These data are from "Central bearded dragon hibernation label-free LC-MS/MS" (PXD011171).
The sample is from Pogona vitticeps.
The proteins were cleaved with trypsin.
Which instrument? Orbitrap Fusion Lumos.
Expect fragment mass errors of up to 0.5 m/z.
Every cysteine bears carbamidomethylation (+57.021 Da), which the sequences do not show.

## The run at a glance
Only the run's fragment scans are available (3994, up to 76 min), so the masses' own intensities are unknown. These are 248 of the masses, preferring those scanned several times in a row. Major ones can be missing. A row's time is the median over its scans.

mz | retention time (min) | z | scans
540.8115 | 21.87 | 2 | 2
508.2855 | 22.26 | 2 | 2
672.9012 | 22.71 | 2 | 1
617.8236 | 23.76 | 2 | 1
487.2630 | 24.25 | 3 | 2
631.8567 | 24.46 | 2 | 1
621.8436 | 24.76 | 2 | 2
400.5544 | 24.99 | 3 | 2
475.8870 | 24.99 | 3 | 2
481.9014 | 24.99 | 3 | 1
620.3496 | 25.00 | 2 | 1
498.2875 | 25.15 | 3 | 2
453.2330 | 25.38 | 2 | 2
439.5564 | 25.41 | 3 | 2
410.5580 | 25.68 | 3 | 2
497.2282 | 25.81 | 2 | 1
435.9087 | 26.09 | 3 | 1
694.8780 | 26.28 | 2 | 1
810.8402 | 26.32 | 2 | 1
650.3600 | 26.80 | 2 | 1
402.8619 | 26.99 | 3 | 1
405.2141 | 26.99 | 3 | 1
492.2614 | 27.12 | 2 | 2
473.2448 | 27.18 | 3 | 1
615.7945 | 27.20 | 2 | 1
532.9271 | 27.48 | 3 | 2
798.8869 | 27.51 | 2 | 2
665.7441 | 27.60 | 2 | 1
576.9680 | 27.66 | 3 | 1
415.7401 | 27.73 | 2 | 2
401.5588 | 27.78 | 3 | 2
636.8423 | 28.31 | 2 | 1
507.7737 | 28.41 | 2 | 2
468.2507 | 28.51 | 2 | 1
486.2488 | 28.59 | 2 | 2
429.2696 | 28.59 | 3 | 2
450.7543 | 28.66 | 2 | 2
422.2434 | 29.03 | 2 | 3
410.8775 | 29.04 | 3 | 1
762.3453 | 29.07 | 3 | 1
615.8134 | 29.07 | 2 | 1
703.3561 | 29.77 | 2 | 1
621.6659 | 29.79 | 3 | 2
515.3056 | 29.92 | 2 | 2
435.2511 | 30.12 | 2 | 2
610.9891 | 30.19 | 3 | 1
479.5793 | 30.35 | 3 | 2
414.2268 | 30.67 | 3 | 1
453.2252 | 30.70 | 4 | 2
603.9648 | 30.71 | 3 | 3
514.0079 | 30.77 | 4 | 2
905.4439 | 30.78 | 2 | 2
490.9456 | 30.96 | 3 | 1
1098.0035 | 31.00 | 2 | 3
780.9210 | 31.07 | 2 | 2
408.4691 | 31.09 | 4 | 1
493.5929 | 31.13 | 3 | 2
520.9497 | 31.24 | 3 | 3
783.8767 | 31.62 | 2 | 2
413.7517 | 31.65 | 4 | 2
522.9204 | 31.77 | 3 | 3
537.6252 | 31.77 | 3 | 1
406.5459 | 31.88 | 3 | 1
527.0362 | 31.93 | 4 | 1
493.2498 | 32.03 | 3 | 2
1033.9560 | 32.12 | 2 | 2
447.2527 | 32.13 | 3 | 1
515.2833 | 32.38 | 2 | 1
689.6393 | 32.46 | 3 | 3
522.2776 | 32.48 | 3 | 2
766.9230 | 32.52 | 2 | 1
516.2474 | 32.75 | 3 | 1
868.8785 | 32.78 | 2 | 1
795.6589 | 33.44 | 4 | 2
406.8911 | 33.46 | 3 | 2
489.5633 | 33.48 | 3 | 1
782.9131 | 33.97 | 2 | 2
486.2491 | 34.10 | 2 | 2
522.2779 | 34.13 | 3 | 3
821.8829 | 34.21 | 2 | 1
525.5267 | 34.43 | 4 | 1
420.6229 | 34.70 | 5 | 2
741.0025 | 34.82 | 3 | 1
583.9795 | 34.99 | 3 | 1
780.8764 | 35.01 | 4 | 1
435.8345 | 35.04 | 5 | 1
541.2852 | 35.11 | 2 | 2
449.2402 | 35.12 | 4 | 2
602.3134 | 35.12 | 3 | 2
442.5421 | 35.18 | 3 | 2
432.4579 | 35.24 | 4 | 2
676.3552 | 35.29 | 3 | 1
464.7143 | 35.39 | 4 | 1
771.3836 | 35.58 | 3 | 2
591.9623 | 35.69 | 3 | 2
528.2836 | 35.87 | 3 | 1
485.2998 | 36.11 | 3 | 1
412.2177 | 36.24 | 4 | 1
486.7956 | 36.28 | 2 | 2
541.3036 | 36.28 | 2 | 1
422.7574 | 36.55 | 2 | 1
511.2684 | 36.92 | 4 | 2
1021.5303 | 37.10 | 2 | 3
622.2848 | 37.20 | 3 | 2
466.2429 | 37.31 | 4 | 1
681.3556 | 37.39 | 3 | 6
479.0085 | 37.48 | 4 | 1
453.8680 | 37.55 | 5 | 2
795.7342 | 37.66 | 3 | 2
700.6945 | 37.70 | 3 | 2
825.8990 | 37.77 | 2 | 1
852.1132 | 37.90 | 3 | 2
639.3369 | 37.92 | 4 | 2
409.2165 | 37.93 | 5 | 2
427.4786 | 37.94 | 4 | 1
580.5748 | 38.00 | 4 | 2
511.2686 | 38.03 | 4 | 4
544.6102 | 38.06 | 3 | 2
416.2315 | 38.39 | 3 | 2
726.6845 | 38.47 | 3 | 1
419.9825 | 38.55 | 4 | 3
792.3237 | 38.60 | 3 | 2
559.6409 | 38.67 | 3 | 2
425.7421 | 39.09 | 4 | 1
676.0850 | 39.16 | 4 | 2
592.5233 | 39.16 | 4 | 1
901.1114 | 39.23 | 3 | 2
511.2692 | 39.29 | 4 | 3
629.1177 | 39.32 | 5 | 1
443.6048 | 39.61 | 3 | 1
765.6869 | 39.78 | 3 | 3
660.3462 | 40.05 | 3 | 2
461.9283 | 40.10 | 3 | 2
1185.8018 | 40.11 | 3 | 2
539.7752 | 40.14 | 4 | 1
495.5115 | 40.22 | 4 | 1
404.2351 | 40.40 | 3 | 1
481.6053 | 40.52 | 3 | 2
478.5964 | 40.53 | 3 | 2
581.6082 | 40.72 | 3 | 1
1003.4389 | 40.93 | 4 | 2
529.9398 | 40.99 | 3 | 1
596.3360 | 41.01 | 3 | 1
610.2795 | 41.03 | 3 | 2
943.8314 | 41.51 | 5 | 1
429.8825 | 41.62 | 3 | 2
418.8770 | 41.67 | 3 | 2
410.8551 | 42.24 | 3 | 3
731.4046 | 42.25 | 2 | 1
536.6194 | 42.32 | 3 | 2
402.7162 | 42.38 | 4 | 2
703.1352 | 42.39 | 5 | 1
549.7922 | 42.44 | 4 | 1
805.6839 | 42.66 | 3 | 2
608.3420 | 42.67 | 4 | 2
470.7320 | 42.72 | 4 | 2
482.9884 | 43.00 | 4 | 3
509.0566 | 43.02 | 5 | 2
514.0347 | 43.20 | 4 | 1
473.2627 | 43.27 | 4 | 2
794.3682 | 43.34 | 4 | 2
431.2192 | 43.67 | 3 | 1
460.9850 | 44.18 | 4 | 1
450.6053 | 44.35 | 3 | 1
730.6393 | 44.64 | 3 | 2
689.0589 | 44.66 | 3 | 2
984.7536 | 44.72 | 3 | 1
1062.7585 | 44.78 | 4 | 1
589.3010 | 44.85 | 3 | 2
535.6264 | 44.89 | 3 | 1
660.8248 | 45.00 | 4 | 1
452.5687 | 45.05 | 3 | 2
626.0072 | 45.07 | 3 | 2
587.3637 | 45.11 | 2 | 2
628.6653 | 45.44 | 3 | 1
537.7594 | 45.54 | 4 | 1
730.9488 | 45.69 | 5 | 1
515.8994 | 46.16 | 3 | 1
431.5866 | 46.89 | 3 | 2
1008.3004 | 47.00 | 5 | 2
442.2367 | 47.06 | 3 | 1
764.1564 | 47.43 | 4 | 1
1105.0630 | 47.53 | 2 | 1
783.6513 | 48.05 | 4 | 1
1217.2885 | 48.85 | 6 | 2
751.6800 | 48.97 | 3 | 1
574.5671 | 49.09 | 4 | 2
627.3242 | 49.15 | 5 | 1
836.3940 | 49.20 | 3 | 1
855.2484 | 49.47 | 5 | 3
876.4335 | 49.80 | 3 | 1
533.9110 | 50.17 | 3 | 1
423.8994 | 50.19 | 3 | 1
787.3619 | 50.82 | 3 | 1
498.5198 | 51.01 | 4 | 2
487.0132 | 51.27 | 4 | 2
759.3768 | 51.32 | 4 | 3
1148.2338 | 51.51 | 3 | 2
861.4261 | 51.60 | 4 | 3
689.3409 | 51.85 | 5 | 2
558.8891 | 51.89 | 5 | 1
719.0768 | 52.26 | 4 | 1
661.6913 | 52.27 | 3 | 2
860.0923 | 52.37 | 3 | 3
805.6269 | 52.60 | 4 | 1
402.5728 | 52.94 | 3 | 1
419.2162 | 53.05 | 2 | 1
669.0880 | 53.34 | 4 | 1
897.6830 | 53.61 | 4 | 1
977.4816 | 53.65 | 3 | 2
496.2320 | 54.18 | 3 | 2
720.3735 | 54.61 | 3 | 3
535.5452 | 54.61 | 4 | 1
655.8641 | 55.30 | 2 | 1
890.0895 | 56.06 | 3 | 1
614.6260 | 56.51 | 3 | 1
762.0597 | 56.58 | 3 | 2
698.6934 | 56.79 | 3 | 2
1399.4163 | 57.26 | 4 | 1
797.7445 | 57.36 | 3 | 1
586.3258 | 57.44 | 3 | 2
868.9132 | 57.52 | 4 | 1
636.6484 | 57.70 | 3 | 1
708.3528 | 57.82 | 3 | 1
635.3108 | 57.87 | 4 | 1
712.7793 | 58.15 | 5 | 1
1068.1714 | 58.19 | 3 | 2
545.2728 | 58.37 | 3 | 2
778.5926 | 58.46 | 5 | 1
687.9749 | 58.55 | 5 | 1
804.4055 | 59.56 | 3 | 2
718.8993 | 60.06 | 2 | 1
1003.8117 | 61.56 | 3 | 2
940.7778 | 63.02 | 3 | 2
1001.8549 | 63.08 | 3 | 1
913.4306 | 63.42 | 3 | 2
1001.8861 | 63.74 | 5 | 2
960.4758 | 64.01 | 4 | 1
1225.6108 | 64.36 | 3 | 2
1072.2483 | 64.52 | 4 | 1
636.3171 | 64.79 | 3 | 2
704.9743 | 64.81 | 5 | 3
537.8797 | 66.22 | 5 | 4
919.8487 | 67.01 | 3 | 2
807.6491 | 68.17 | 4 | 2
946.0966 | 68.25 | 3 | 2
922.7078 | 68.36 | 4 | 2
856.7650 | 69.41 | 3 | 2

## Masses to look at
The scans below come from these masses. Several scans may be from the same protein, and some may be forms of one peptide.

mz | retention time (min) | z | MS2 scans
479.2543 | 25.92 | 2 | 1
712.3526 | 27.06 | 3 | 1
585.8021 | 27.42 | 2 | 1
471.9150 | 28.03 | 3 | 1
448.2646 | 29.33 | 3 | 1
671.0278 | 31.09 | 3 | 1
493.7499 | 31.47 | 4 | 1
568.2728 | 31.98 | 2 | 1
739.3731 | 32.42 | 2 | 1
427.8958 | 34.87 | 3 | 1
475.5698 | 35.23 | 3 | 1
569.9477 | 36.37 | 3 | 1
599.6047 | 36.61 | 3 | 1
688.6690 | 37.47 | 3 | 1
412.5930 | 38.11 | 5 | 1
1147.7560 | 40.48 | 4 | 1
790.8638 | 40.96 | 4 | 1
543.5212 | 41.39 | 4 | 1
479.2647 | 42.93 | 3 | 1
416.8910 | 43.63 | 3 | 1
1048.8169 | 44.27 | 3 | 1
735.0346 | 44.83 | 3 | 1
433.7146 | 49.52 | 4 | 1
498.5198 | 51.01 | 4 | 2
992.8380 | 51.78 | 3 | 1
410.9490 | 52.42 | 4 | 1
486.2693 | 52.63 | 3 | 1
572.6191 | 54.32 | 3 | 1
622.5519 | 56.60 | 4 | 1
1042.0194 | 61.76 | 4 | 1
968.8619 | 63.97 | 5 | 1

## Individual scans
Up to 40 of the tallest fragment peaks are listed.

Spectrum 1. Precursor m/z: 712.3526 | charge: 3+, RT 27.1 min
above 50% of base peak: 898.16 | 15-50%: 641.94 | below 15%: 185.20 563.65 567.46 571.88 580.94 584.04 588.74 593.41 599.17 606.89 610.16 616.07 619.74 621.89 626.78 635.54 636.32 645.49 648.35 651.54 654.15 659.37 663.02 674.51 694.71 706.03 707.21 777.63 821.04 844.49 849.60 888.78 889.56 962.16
Ion assignments:
599.17 y19³⁺
641.94 y20³⁺
849.60 y18²⁺
898.16 y19²⁺
962.16 y20²⁺
Sequence: LVKPGSSSSGSRSSHSGSSSTR - 90%
From: CXADR-like membrane protein isoform X1 (CLMP, A0A6J0TIC4)

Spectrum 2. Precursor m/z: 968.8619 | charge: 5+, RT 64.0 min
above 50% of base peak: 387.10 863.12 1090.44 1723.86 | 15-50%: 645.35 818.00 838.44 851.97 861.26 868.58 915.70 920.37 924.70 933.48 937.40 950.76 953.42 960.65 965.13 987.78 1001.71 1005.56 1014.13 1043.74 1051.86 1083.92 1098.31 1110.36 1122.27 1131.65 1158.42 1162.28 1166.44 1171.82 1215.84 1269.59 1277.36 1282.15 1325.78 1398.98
Ion assignments:
645.35 y5
868.58 b7
987.78 y16²⁺
1014.13 y25³⁺
1051.86 y17²⁺ or y26-H2O³⁺
1122.27 y28-H2O³⁺ or y28-NH3³⁺
1131.65 y9
1171.82 y29³⁺
1215.84 y20²⁺
1398.98 y23²⁺
1723.86 y14
Sequence: LLHYKVNPEFSMNPMDQFSMTLDQHLPTQEHMQNLPFEPR - 90%
From: Adhesion G protein-coupled receptor B3 (ADGRB3, A0ABM5GF01)

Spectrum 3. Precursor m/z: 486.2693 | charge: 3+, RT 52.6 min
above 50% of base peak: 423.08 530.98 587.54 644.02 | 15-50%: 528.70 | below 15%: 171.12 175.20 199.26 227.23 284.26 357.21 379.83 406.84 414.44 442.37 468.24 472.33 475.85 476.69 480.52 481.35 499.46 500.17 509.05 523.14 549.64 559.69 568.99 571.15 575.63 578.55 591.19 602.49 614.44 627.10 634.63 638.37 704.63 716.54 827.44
Ion assignments:
171.12 b2
175.20 y1
284.26 b3
423.08 y7²⁺
530.98 y9²⁺
578.55 y10-H2O²⁺
587.54 y10²⁺
644.02 y11²⁺
Sequence: GLLLTDPVERGMR - 99%
From: Golgin subfamily A member 7B isoform X1 (GOLGA7B, A0ABM5G2D3)

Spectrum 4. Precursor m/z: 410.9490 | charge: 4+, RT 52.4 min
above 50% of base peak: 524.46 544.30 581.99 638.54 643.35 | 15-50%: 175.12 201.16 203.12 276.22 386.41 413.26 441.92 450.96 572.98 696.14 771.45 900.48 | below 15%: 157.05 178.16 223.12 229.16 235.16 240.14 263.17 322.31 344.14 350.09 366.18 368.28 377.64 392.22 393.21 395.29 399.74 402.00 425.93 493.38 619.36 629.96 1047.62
Ion assignments:
157.05 y1-H2O
175.12 y1
223.12 a2
240.14 b4²⁺
276.22 y2
322.31 y5²⁺
350.09 y8³⁺
366.18 b3
386.41 y6²⁺
395.29 y3-H2O
413.26 y3
425.93 y10³⁺
441.92 y7-H2O²⁺
450.96 y7²⁺
493.38 y12³⁺
524.46 y8²⁺
544.30 y4
572.98 y9-H2O²⁺
581.99 y9²⁺
638.54 y10²⁺
643.35 y5
696.14 y11²⁺
771.45 y6
900.48 y7
1047.62 y8
Sequence: YSDLDFEKVMHTR - 99%
From: Adhesion G protein-coupled receptor B3 (ADGRB3, A0ABM5GF01)

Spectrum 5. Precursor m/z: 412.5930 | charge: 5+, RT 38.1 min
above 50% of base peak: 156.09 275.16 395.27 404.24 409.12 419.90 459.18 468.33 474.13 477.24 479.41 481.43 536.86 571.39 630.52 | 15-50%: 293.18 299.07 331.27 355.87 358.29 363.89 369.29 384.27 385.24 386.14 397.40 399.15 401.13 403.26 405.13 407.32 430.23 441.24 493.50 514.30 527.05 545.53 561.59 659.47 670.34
Ion assignments:
156.09 y1
293.18 y2
409.12 parent-H2O⁵⁺
430.23 y3
477.24 b5
545.53 y8²⁺
630.52 y10²⁺
Sequence: TGTCGYCGLQFKQKHHH - 99%
From: NADH dehydrogenase [ubiquinone] iron-sulfur protein 6, mitochondrial (NDUFS6, A0A6J0TWA4)

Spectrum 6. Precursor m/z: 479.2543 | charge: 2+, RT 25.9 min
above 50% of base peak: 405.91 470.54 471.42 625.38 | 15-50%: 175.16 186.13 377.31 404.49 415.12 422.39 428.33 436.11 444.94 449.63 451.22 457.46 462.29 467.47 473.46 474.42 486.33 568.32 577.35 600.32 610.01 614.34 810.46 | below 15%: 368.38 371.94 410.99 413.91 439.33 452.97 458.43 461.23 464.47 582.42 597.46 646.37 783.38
Ion assignments:
175.16 y1
377.31 y7²⁺
405.91 y8²⁺
470.54 parent-H2O²⁺
568.32 y5
625.38 y6
646.37 b7
783.38 b8
810.46 y8
Sequence: FGKGGQAHR - 99%
From: Succinate dehydrogenase [ubiquinone] flavoprotein subunit, mitochondrial (SDHA, A0A6J0VEE9)

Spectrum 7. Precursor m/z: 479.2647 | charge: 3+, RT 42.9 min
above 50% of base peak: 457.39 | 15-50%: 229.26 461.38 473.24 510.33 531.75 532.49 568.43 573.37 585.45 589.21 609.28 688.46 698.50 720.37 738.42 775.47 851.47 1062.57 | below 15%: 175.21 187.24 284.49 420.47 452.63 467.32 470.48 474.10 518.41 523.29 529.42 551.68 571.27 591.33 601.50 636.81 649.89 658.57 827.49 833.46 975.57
Ion assignments:
175.21 y1
229.26 y4²⁺
457.39 y4
473.24 parent-H2O³⁺
510.33 b4
585.45 y5
591.33 b5-H2O
601.50 y10²⁺
609.28 b5
649.89 y11²⁺
698.50 y6
720.37 b6-H2O
738.42 b6
827.49 y7
833.46 b7-H2O
851.47 b7
Sequence: HPFQVELQPGKR - 99%
From: CDGSH iron-sulfur domain-containing protein 3, mitochondrial (CISD3, A0A6J0T2S2)

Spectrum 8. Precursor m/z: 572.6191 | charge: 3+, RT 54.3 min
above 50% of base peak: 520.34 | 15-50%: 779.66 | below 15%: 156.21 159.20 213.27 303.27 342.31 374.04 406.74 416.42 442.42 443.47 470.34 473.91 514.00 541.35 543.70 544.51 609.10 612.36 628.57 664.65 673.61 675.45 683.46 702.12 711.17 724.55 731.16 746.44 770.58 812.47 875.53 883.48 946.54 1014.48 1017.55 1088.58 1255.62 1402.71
Ion assignments:
156.21 y1
159.20 b2
303.27 y2
416.42 y3
473.91 y8²⁺
520.34 y14³⁺
544.51 y4
609.10 y11²⁺
673.61 y12²⁺
675.45 y5
731.16 y13²⁺
746.44 y6
779.66 y14²⁺
875.53 y7
946.54 y8
1017.55 y9
1088.58 y10
Sequence: SAPDEKAAAEAMKIFH - 99%
From: glutathione transferase (LOC110081254, A0A6J0U0U1)

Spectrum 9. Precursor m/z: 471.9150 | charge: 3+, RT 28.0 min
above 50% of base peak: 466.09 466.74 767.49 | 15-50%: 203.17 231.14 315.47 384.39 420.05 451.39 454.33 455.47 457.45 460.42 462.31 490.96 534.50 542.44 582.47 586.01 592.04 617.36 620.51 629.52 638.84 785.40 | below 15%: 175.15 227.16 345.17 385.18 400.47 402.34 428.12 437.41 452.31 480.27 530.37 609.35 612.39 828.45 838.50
Ion assignments:
175.15 y1
227.16 b2-NH3
315.47 y5²⁺
384.39 b7-H2O²⁺
466.09 parent-H2O³⁺
542.44 y9²⁺
586.01 y10²⁺
612.39 y5-NH3
620.51 b11²⁺
629.52 y5
785.40 b7
Sequence: SRSHTSEAIRNR - 90%
From: Protein NDRG1 isoform X1 (NDRG1, A0ABM5GCS0)

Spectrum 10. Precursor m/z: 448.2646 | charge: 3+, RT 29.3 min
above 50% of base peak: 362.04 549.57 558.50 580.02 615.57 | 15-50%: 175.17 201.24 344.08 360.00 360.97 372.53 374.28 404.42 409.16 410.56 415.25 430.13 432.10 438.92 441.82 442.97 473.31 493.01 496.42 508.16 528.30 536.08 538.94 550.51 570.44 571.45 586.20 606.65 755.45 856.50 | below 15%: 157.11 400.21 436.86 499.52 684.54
Ion assignments:
157.11 a2 or y1-H2O
175.17 y1
374.28 y3
473.31 y4
493.01 y9²⁺
570.44 y5
580.02 y11²⁺
615.57 y12²⁺
684.54 y6
755.45 y7
856.50 y8
Sequence: LASSKTANPVAKR - 99%
From: Talin-2 (TLN2, A0ABM5EYZ9)

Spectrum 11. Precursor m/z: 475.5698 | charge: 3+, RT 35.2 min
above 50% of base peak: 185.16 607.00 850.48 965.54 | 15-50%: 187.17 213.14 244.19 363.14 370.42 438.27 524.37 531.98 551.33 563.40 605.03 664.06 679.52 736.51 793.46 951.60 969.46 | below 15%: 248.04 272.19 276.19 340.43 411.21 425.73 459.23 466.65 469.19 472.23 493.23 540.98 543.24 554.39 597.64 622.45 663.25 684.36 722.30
Ion assignments:
185.16 a2
213.14 b2
244.19 y2
272.19 a3
276.19 y5²⁺
340.43 y7²⁺
363.14 y3-H2O
425.73 y10²⁺
438.27 y4
551.33 y5
554.39 y12-H2O²⁺
563.40 y12²⁺
607.00 y13²⁺
622.45 y6
663.25 y14²⁺
679.52 y7
736.51 y8
793.46 y9
850.48 y10
965.54 y11
969.46 b11-H2O
Sequence: VISCDGGGGALGHPK - 99%
From: NADH dehydrogenase [ubiquinone] iron-sulfur protein 6, mitochondrial (NDUFS6, A0A6J0TWA4)

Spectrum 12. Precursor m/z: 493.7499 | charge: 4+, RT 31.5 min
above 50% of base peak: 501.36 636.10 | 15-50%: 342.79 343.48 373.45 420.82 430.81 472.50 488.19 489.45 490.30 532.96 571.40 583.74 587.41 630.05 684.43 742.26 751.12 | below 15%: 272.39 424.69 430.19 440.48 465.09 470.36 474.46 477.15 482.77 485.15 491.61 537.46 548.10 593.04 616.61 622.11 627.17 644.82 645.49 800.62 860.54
Ion assignments:
272.39 y2
342.79 y6²⁺
373.45 y3
430.19 y8²⁺
472.50 y4
489.45 parent-H2O⁴⁺
501.36 b13³⁺
532.96 y14³⁺
587.41 y5
636.10 b11-H2O²⁺
644.82 b11²⁺
684.43 y6
751.12 b13²⁺
800.62 b14²⁺
Sequence: CSERRRPATSSPDVTPR - 90%
From: MAP7 domain-containing protein 1 isoform X1 (MAP7D1, A0ABM5ET74)

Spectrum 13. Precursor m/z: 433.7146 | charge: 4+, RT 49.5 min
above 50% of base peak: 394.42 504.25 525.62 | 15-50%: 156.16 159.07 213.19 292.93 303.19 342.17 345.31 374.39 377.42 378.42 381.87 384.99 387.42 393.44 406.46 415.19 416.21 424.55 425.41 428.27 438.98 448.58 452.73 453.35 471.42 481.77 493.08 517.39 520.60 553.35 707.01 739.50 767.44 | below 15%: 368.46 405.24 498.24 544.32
Against scan 8, the neutral mass is about 15.99 Da heavier. The peaks in common include that scan's b2, y1, y2, y3 and y4. Shifted by that mass, divided by the ion's charge: scan 8's y8²⁺ to 481.77, y14³⁺ to 525.62.
Ion assignments:
156.16 y1
159.07 b2
303.19 y2
381.87 y6²⁺
416.21 y3
481.77 y8²⁺
493.08 y13³⁺
517.39 y9²⁺
525.62 y14³⁺
544.32 y4
Sequence: SAPDEKAAAEAM(ox)KIFH - 99%
From: glutathione transferase (LOC110081254, A0A6J0U0U1)

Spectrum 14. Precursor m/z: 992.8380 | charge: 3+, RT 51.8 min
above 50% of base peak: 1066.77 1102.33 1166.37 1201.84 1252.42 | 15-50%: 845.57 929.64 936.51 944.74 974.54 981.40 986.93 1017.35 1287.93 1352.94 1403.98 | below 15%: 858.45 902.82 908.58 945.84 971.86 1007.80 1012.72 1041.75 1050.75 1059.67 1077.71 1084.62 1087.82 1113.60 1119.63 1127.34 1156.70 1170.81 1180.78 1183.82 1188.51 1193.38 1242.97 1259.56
Ion assignments:
845.57 y8 or b9
902.82 y26³⁺
936.51 y27³⁺
944.74 y9 or b10
986.93 parent-H2O³⁺
1017.35 y19²⁺ or b20²⁺
1041.75 y10-H2O
1059.67 y10
1066.77 y20²⁺ or b21²⁺
1102.33 y21²⁺
1166.37 y22²⁺
1170.81 y11-H2O
1201.84 y23²⁺
1252.42 y24²⁺
1287.93 y25²⁺
1403.98 y27²⁺
Sequence: GITMATAKAVAAGNSCRQEDVIATANLSR - 99%
From: Talin-2 (TLN2, A0ABM5EYZ9)

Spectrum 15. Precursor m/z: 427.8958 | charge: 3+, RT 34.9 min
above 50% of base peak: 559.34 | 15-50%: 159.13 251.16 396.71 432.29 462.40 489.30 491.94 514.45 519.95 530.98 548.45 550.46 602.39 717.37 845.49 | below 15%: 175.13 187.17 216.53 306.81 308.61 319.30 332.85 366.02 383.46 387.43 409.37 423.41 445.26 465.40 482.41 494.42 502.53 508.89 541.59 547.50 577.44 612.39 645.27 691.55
Ion assignments:
159.13 a2
175.13 y1
187.17 b2
216.53 y3²⁺
366.02 y9³⁺
423.41 y7²⁺
432.29 y3
465.40 b9-H2O²⁺
489.30 y4
491.94 y8²⁺
548.45 y9²⁺
602.39 y5
717.37 y6
845.49 y7
Sequence: SVLHKDIGPCR - 99%
From: Adhesion G protein-coupled receptor B3 (ADGRB3, A0ABM5GF01)

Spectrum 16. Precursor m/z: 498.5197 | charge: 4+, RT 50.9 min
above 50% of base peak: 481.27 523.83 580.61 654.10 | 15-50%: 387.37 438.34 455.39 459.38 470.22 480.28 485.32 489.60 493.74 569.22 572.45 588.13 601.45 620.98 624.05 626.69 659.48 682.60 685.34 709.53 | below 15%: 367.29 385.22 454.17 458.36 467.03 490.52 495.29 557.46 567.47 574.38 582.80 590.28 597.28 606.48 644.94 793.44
Ion assignments:
387.37 y3 or y10³⁺
458.36 y4
459.38 y8²⁺
523.83 y9²⁺
580.61 y10²⁺
654.10 y11²⁺
685.34 b6
Sequence: IKEDAQFLERTSDAVIR - 99%
From: PH and SEC7 domain-containing protein 3 isoform X1 (PSD3, A0A6J0U8K8)

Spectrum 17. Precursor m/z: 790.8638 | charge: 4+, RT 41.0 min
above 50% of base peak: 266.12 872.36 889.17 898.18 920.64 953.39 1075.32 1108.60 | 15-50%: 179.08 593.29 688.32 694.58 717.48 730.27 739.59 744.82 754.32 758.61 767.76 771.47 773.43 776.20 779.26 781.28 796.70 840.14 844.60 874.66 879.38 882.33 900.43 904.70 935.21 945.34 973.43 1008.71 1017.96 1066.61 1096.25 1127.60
Ion assignments:
179.08 y1
266.12 y2
593.29 b17³⁺
739.59 b14²⁺
796.70 b15²⁺
889.17 b17²⁺
953.39 y8
1108.60 b10
1127.60 y10
Sequence: AHADTRIELTPNSANNAEQSSPKSM(ox)EVSC - 90%
From: Protein NDRG1 isoform X1 (NDRG1, A0ABM5GCS0)

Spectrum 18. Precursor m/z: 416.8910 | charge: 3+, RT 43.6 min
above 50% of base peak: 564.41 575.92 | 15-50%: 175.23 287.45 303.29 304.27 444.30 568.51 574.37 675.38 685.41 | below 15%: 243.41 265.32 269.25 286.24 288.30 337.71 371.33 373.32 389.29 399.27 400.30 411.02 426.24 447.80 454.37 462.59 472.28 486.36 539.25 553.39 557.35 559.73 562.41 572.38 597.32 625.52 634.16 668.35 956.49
Ion assignments:
175.23 y1
286.24 y2-H2O
304.27 y2
371.33 b3
411.02 parent-H2O³⁺
486.36 b4
557.35 b5
564.41 y4
568.51 y9²⁺
675.38 y5-NH3
685.41 b6
Sequence: IKEDAQFLER - 99%
From: PH and SEC7 domain-containing protein 3 isoform X1 (PSD3, A0A6J0U8K8)

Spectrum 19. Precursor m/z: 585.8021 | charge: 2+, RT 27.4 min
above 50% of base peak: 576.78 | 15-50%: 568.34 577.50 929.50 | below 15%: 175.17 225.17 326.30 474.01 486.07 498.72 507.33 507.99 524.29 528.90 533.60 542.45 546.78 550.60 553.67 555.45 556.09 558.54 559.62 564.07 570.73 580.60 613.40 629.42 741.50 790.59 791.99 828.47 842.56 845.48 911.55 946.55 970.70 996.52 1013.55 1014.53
Against scan 9, this peptide measures about 243.13 Da lighter. Shared peaks include scan 9's y1, y5 and y9²⁺.
Ion assignments:
175.17 y1
225.17 b2
326.30 b3
474.01 y8²⁺
524.29 b5-H2O
542.45 y9²⁺
558.54 y4
576.78 parent-H2O²⁺
613.40 b6
629.42 y5
741.50 y6-NH3
828.47 y7-NH3
845.48 y7
929.50 y8-NH3
946.55 y8
996.52 b9
Sequence: SHTSEAIRNR - 99%
From: Protein NDRG1 isoform X1 (NDRG1, A0ABM5GCS0)

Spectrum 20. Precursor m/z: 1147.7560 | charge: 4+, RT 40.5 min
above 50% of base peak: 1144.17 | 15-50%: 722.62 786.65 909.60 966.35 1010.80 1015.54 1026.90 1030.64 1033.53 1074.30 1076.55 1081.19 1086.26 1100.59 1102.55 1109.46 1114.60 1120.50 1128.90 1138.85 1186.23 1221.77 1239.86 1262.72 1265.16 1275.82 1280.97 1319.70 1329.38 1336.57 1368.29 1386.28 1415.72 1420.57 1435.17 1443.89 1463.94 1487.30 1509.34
Ion assignments: -
Sequence: none found

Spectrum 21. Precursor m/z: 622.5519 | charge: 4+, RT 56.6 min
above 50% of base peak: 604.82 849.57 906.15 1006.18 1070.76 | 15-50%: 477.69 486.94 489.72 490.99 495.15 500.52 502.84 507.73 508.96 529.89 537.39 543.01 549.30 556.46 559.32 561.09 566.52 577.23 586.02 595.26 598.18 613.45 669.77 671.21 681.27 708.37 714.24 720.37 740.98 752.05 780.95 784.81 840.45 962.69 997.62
Ion assignments:
559.32 y5
671.21 y17³⁺
714.24 y18³⁺
720.37 y12²⁺
752.05 y19³⁺
780.95 y20³⁺
784.81 y13²⁺
849.57 y14²⁺
906.15 y15²⁺
962.69 y16²⁺
1006.18 y17²⁺
1070.76 y18²⁺
Sequence: FSIESLLEEENQDRHTAQGQR - 99%
From: Sorbin and SH3 domain-containing protein 2 isoform X3 (SORBS2, A0ABM5GIN2)

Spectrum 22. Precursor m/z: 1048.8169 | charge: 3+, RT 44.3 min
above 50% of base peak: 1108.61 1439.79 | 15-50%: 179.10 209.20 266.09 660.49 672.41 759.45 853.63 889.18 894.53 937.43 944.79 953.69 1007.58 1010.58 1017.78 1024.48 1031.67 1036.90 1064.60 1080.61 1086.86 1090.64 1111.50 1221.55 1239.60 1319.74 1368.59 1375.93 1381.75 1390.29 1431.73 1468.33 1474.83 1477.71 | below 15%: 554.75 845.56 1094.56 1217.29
Compared with scan 17, this peptide measures about 16.00 Da lighter. Recurring here: scan 17's b10, b17²⁺, y1 and y2. Moved by the same mass: scan 17's y8 to 937.43, y10 to 1111.50.
Ion assignments:
179.10 y1
209.20 b2
266.09 y2
554.75 b10²⁺
660.49 b12²⁺
853.63 b16²⁺
889.18 b17²⁺
894.53 b8
937.43 y8
953.69 b18²⁺
1007.58 b9
1017.78 b19²⁺
1024.48 y9
1080.61 a10
1090.64 b10-H2O
1094.56 y10-NH3
1108.61 b10
1111.50 y10
1217.29 b23²⁺
1221.55 y11-H2O
1239.60 y11
1319.74 b12
1368.59 y12
1375.93 y25²⁺
1381.75 b26-H2O²⁺
1439.79 y13
1474.83 b28-H2O²⁺
1477.71 b14
Sequence: AHADTRIELTPNSANNAEQSSPKSMEVSC - 99%
From: Protein NDRG1 isoform X1 (NDRG1, A0ABM5GCS0)

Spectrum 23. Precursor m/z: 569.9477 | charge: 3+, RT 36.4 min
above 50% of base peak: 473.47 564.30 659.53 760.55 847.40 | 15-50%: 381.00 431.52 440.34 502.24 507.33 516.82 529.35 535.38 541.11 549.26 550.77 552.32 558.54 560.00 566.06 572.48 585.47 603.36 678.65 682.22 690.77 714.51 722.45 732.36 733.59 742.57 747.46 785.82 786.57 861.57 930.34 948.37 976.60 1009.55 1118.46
Ion assignments:
381.00 y7²⁺
431.52 y8²⁺
440.34 b4
473.47 y4
560.00 b10-H2O²⁺
564.30 parent-H2O³⁺
572.48 y5
603.36 b5
659.53 y6
678.65 y12²⁺
732.36 b6
742.57 y13²⁺ or y7-H2O
760.55 y7
785.82 y14²⁺
847.40 b7
861.57 y8
948.37 b8
976.60 y9
Sequence: HSQSYEDTTSVGLKR - 99%
From: Inward rectifier potassium channel 16 (KCNJ16, A0A6J0TF46)

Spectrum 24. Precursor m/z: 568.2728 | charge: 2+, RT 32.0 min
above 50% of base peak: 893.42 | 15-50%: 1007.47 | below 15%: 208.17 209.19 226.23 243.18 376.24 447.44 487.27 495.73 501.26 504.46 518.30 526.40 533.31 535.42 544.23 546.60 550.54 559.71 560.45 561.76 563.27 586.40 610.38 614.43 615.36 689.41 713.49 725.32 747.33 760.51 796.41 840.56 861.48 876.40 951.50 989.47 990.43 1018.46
Ion assignments:
226.23 b2-NH3
243.18 b2
376.24 y3
447.44 y8²⁺ or y4
504.46 y9²⁺
526.40 b5
610.38 y5
689.41 b6
725.32 y6
760.51 b7
796.41 y7
876.40 y8-NH3
893.42 y8
989.47 b9
1007.47 y9
Sequence: KNPADYANDK - 99%
From: Cytochrome b-c1 complex subunit 8 (UQCRQ, A0A6J0TXB8)

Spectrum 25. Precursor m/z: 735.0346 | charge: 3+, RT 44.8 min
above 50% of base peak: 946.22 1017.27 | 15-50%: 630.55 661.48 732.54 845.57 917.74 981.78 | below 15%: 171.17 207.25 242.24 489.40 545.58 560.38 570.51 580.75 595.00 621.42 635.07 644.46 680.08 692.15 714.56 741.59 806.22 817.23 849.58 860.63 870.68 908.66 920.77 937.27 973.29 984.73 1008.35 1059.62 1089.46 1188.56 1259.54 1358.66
Ion assignments:
171.17 b2
242.24 b3
489.40 y4
560.38 y5
595.00 y11²⁺
621.42 b12-H2O²⁺
630.55 b12²⁺
644.46 y6-NH3
661.48 y6
680.08 b13²⁺
714.56 y7-H2O
732.54 y7
817.23 y14²⁺
845.57 y8
860.63 y15²⁺
908.66 y16-H2O²⁺
917.74 y16²⁺
937.27 y17-H2O²⁺
946.22 y17²⁺
981.78 y18²⁺
1008.35 y19-H2O²⁺ or y19-NH3²⁺
1017.27 y19²⁺
1059.62 y10
1188.56 y11
1259.54 b12
1358.66 b13
Sequence: AVAAGNSCRQEDVIATANLSR - 99%
From: Talin-2 (TLN2, A0ABM5EYZ9)

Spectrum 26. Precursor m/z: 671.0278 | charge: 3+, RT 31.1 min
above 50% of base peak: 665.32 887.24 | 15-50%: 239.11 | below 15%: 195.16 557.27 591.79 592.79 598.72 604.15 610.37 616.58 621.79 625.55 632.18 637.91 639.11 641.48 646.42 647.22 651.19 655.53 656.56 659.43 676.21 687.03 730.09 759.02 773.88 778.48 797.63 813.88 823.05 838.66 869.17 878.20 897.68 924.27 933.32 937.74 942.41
Ion assignments:
239.11 b2
665.32 parent-H2O³⁺
687.03 y14²⁺
773.88 y16²⁺
838.66 y17²⁺
887.24 y18²⁺
897.68 b18²⁺
937.74 y19²⁺
Sequence: HTPESSPGPKPRPASPAVAK - 99%
From: MAP7 domain-containing protein 1 isoform X1 (MAP7D1, A0ABM5ET74)

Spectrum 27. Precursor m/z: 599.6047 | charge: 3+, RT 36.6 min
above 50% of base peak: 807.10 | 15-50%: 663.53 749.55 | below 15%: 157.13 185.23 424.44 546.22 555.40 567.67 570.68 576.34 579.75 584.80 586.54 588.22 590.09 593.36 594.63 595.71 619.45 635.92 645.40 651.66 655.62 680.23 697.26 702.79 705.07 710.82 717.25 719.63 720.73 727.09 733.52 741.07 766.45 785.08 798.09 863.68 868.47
Ion assignments:
157.13 a2 or y1-H2O
185.23 b2
546.22 y8²⁺
590.09 y9²⁺
619.45 b6
663.53 y10²⁺
733.52 y5
749.55 y12²⁺
798.09 y13-H2O²⁺
807.10 y13²⁺
863.68 y14²⁺
Sequence: ALDGDFSEDNRNKCR - 99%
From: Talin-2 (TLN2, A0ABM5EYZ9)

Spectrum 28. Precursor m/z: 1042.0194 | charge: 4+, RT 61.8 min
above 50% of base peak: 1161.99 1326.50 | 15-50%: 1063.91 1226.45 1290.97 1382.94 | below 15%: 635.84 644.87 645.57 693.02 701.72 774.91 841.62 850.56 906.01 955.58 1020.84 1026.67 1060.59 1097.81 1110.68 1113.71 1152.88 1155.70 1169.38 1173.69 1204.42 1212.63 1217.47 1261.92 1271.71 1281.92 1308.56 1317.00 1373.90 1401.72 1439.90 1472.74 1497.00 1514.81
Ion assignments:
644.87 b11²⁺
701.72 b12²⁺
774.91 y23³⁺
841.62 y17²⁺
850.56 y10
906.01 y18²⁺
955.58 y19²⁺
1060.59 b9
1063.91 y21²⁺ or b19²⁺
1152.88 y23-H2O²⁺
1155.70 b10-H2O
1161.99 y23²⁺
1169.38 b21-H2O²⁺
1173.69 b10
1212.63 y13
1217.47 y24-H2O²⁺ or y24-NH3²⁺
1226.45 y24²⁺
1271.71 b11-NH3
1281.92 y25-H2O²⁺
1290.97 y25²⁺
1326.50 y26²⁺
1382.94 y27²⁺
1401.72 b12
1497.00 y29²⁺
1514.81 b13
Sequence: QKEVNENFAIDLIAEEPVSEVETRVISCDGGGGALGHPK - 90%
From: NADH dehydrogenase [ubiquinone] iron-sulfur protein 6, mitochondrial (NDUFS6, A0A6J0TWA4)

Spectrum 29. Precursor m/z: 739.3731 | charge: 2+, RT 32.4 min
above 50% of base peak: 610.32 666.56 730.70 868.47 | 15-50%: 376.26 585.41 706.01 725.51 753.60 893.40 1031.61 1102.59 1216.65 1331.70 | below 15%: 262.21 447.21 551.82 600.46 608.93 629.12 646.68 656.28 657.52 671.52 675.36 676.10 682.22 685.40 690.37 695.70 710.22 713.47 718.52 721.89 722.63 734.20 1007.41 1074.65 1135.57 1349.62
Compared with scan 24, this peptide measures about 342.20 Da heavier. The peaks in common include scan 24's y3, y5, y8 and y9. Shifted by that mass: scan 24's b2 to 585.41 (b5 here), b5 to 868.47 (b8 here), b6 to 1031.61 (b9 here), b7 to 1102.59 (b10 here), b9 to 1331.70 (b12 here).
Ion assignments:
262.21 y2
376.26 y3
447.21 y4 or y8²⁺
551.82 b10²⁺
585.41 b5
608.93 b11²⁺
610.32 y5
646.68 y11²⁺
666.56 b12²⁺
725.51 y6 or a7
730.70 parent-H2O²⁺
753.60 b7
868.47 b8
893.40 y8
1007.41 y9
1031.61 b9
1074.65 a10
1102.59 b10
1135.57 y10
1216.65 b11
1331.70 b12
Sequence: SVRKNPADYANDK - 99%
From: Cytochrome b-c1 complex subunit 8 (UQCRQ, A0A6J0TXB8)

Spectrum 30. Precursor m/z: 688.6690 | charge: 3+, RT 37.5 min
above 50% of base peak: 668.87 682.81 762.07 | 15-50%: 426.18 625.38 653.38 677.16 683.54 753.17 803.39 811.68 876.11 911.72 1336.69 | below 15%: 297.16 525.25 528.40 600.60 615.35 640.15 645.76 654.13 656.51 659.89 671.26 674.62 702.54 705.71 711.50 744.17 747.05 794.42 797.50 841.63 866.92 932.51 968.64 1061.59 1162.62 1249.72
Ion assignments:
297.16 b3-NH3
426.18 b4-NH3
525.25 b5-NH3
528.40 y4
615.35 y5
625.38 y11²⁺
640.15 b17³⁺ or y17-H2O³⁺
659.89 y12-H2O²⁺
668.87 y12²⁺
682.81 parent-H2O³⁺
702.54 y6
711.50 b6-NH3
762.07 y13²⁺
797.50 b7-H2O
803.39 y7
811.68 y14²⁺
866.92 y15-H2O²⁺
876.11 y15²⁺
911.72 y16²⁺
932.51 y8
968.64 y17²⁺
1061.59 y9
1162.62 y10
1249.72 y11
1336.69 y12
Sequence: QNAEVWSSTEETSSPKRK - 99%
From: Sorbin and SH3 domain-containing protein 2 isoform X3 (SORBS2, A0ABM5GIN2)

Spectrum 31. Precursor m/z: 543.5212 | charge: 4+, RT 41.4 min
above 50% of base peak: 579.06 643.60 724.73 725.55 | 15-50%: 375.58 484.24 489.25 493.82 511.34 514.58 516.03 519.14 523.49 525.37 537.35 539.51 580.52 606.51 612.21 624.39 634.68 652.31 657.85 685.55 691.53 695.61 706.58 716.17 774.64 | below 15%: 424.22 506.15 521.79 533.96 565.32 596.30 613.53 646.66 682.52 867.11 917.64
Ion assignments:
579.06 y8²⁺
612.21 y14³⁺
624.39 b6
643.60 y9²⁺
657.85 y15³⁺
691.53 y16³⁺
724.73 y10²⁺
774.64 y11²⁺
867.11 y13²⁺
917.64 y14²⁺
Sequence: VTHTGQVYEEYDYRRVR - 99%
From: NADH dehydrogenase [ubiquinone] iron-sulfur protein 6, mitochondrial (NDUFS6, A0A6J0TWA4)

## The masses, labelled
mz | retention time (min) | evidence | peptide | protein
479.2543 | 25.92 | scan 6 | FGKGGQAHR | SDHA
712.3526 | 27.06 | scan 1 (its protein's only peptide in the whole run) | LVKPGSSSSGSRSSHSGSSSTR | CLMP (rests on one peptide)
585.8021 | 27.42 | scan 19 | SHTSEAIRNR | NDRG1
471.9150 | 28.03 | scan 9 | SRSHTSEAIRNR | NDRG1
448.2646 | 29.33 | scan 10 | LASSKTANPVAKR | TLN2
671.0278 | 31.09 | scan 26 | HTPESSPGPKPRPASPAVAK | MAP7D1
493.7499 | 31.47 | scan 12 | CSERRRPATSSPDVTPR | MAP7D1
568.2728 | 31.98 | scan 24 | KNPADYANDK | UQCRQ
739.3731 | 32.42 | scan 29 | SVRKNPADYANDK | UQCRQ
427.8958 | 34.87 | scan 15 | SVLHKDIGPCR | ADGRB3
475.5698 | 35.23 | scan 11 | VISCDGGGGALGHPK | NDUFS6
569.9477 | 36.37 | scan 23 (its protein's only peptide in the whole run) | HSQSYEDTTSVGLKR | KCNJ16 (rests on one peptide)
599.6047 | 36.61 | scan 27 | ALDGDFSEDNRNKCR | TLN2
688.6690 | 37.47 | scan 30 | QNAEVWSSTEETSSPKRK | SORBS2
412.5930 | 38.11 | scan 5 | TGTCGYCGLQFKQKHHH | NDUFS6
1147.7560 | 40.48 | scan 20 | no label | -
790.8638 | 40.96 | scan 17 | AHADTRIELTPNSANNAEQSSPKSM(ox)EVSC | NDRG1
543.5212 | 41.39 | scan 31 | VTHTGQVYEEYDYRRVR | NDUFS6
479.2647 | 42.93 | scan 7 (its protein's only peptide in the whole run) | HPFQVELQPGKR | CISD3 (rests on one peptide)
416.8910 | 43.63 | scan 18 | IKEDAQFLER | PSD3
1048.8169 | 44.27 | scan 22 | AHADTRIELTPNSANNAEQSSPKSMEVSC | NDRG1
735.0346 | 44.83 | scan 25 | AVAAGNSCRQEDVIATANLSR | TLN2
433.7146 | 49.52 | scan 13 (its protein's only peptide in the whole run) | SAPDEKAAAEAM(ox)KIFH | glutathione transferase (A0A6J0U0U1) (rests on one peptide)
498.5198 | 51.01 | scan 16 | IKEDAQFLERTSDAVIR | PSD3
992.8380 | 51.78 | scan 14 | GITMATAKAVAAGNSCRQEDVIATANLSR | TLN2
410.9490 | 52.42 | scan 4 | YSDLDFEKVMHTR | ADGRB3
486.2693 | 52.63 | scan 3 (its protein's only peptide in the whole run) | GLLLTDPVERGMR | GOLGA7B (rests on one peptide)
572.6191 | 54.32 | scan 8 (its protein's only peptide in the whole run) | SAPDEKAAAEAMKIFH | glutathione transferase (A0A6J0U0U1) (rests on one peptide)
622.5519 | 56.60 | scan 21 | FSIESLLEEENQDRHTAQGQR | SORBS2
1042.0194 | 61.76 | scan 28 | QKEVNENFAIDLIAEEPVSEVETRVISCDGGGGALGHPK | NDUFS6
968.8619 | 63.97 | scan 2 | LLHYKVNPEFSMNPMDQFSMTLDQHLPTQEHMQNLPFEPR | ADGRB3

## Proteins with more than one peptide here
- Scans 2, 4 and 15: 3 peptides of Adhesion G protein-coupled receptor B3 (ADGRB3, A0ABM5GF01). These scans cover residues 1196-1206, 1338-1377 and 1415-1427 of its 1519 residues.
- Scans 5, 11, 28 and 31: 4 peptides of NADH dehydrogenase [ubiquinone] iron-sulfur protein 6, mitochondrial (NDUFS6, A0A6J0TWA4). These scans cover residues 47-63, 68-106 and 117-133 of its 133 residues.
- Scans 9, 17, 19 and 22: 3 peptides of Protein NDRG1 isoform X1 (NDRG1, A0ABM5GCS0). These scans cover residues 375-415 of its 415 residues.
- Scans 10, 14, 25 and 27: 4 peptides of Talin-2 (TLN2, A0ABM5EYZ9). These scans cover residues 1513-1525, 1547-1561 and 2182-2210 of its 2542 residues.
- Scans 12 and 26: 2 peptides of MAP7 domain-containing protein 1 isoform X1 (MAP7D1, A0ABM5ET74). These scans cover residues 403-419 and 462-481 of its 855 residues.
- Scans 16 and 18: 2 peptides of PH and SEC7 domain-containing protein 3 isoform X1 (PSD3, A0A6J0U8K8). These scans cover residues 462-478 of its 1013 residues.
- Scans 21 and 30: 2 peptides of Sorbin and SH3 domain-containing protein 2 isoform X3 (SORBS2, A0ABM5GIN2). These scans cover residues 462-479 and 644-664 of its 1501 residues.
- Scans 24 and 29: 2 peptides of Cytochrome b-c1 complex subunit 8 (UQCRQ, A0A6J0TXB8). These scans cover residues 70-82 of its 82 residues.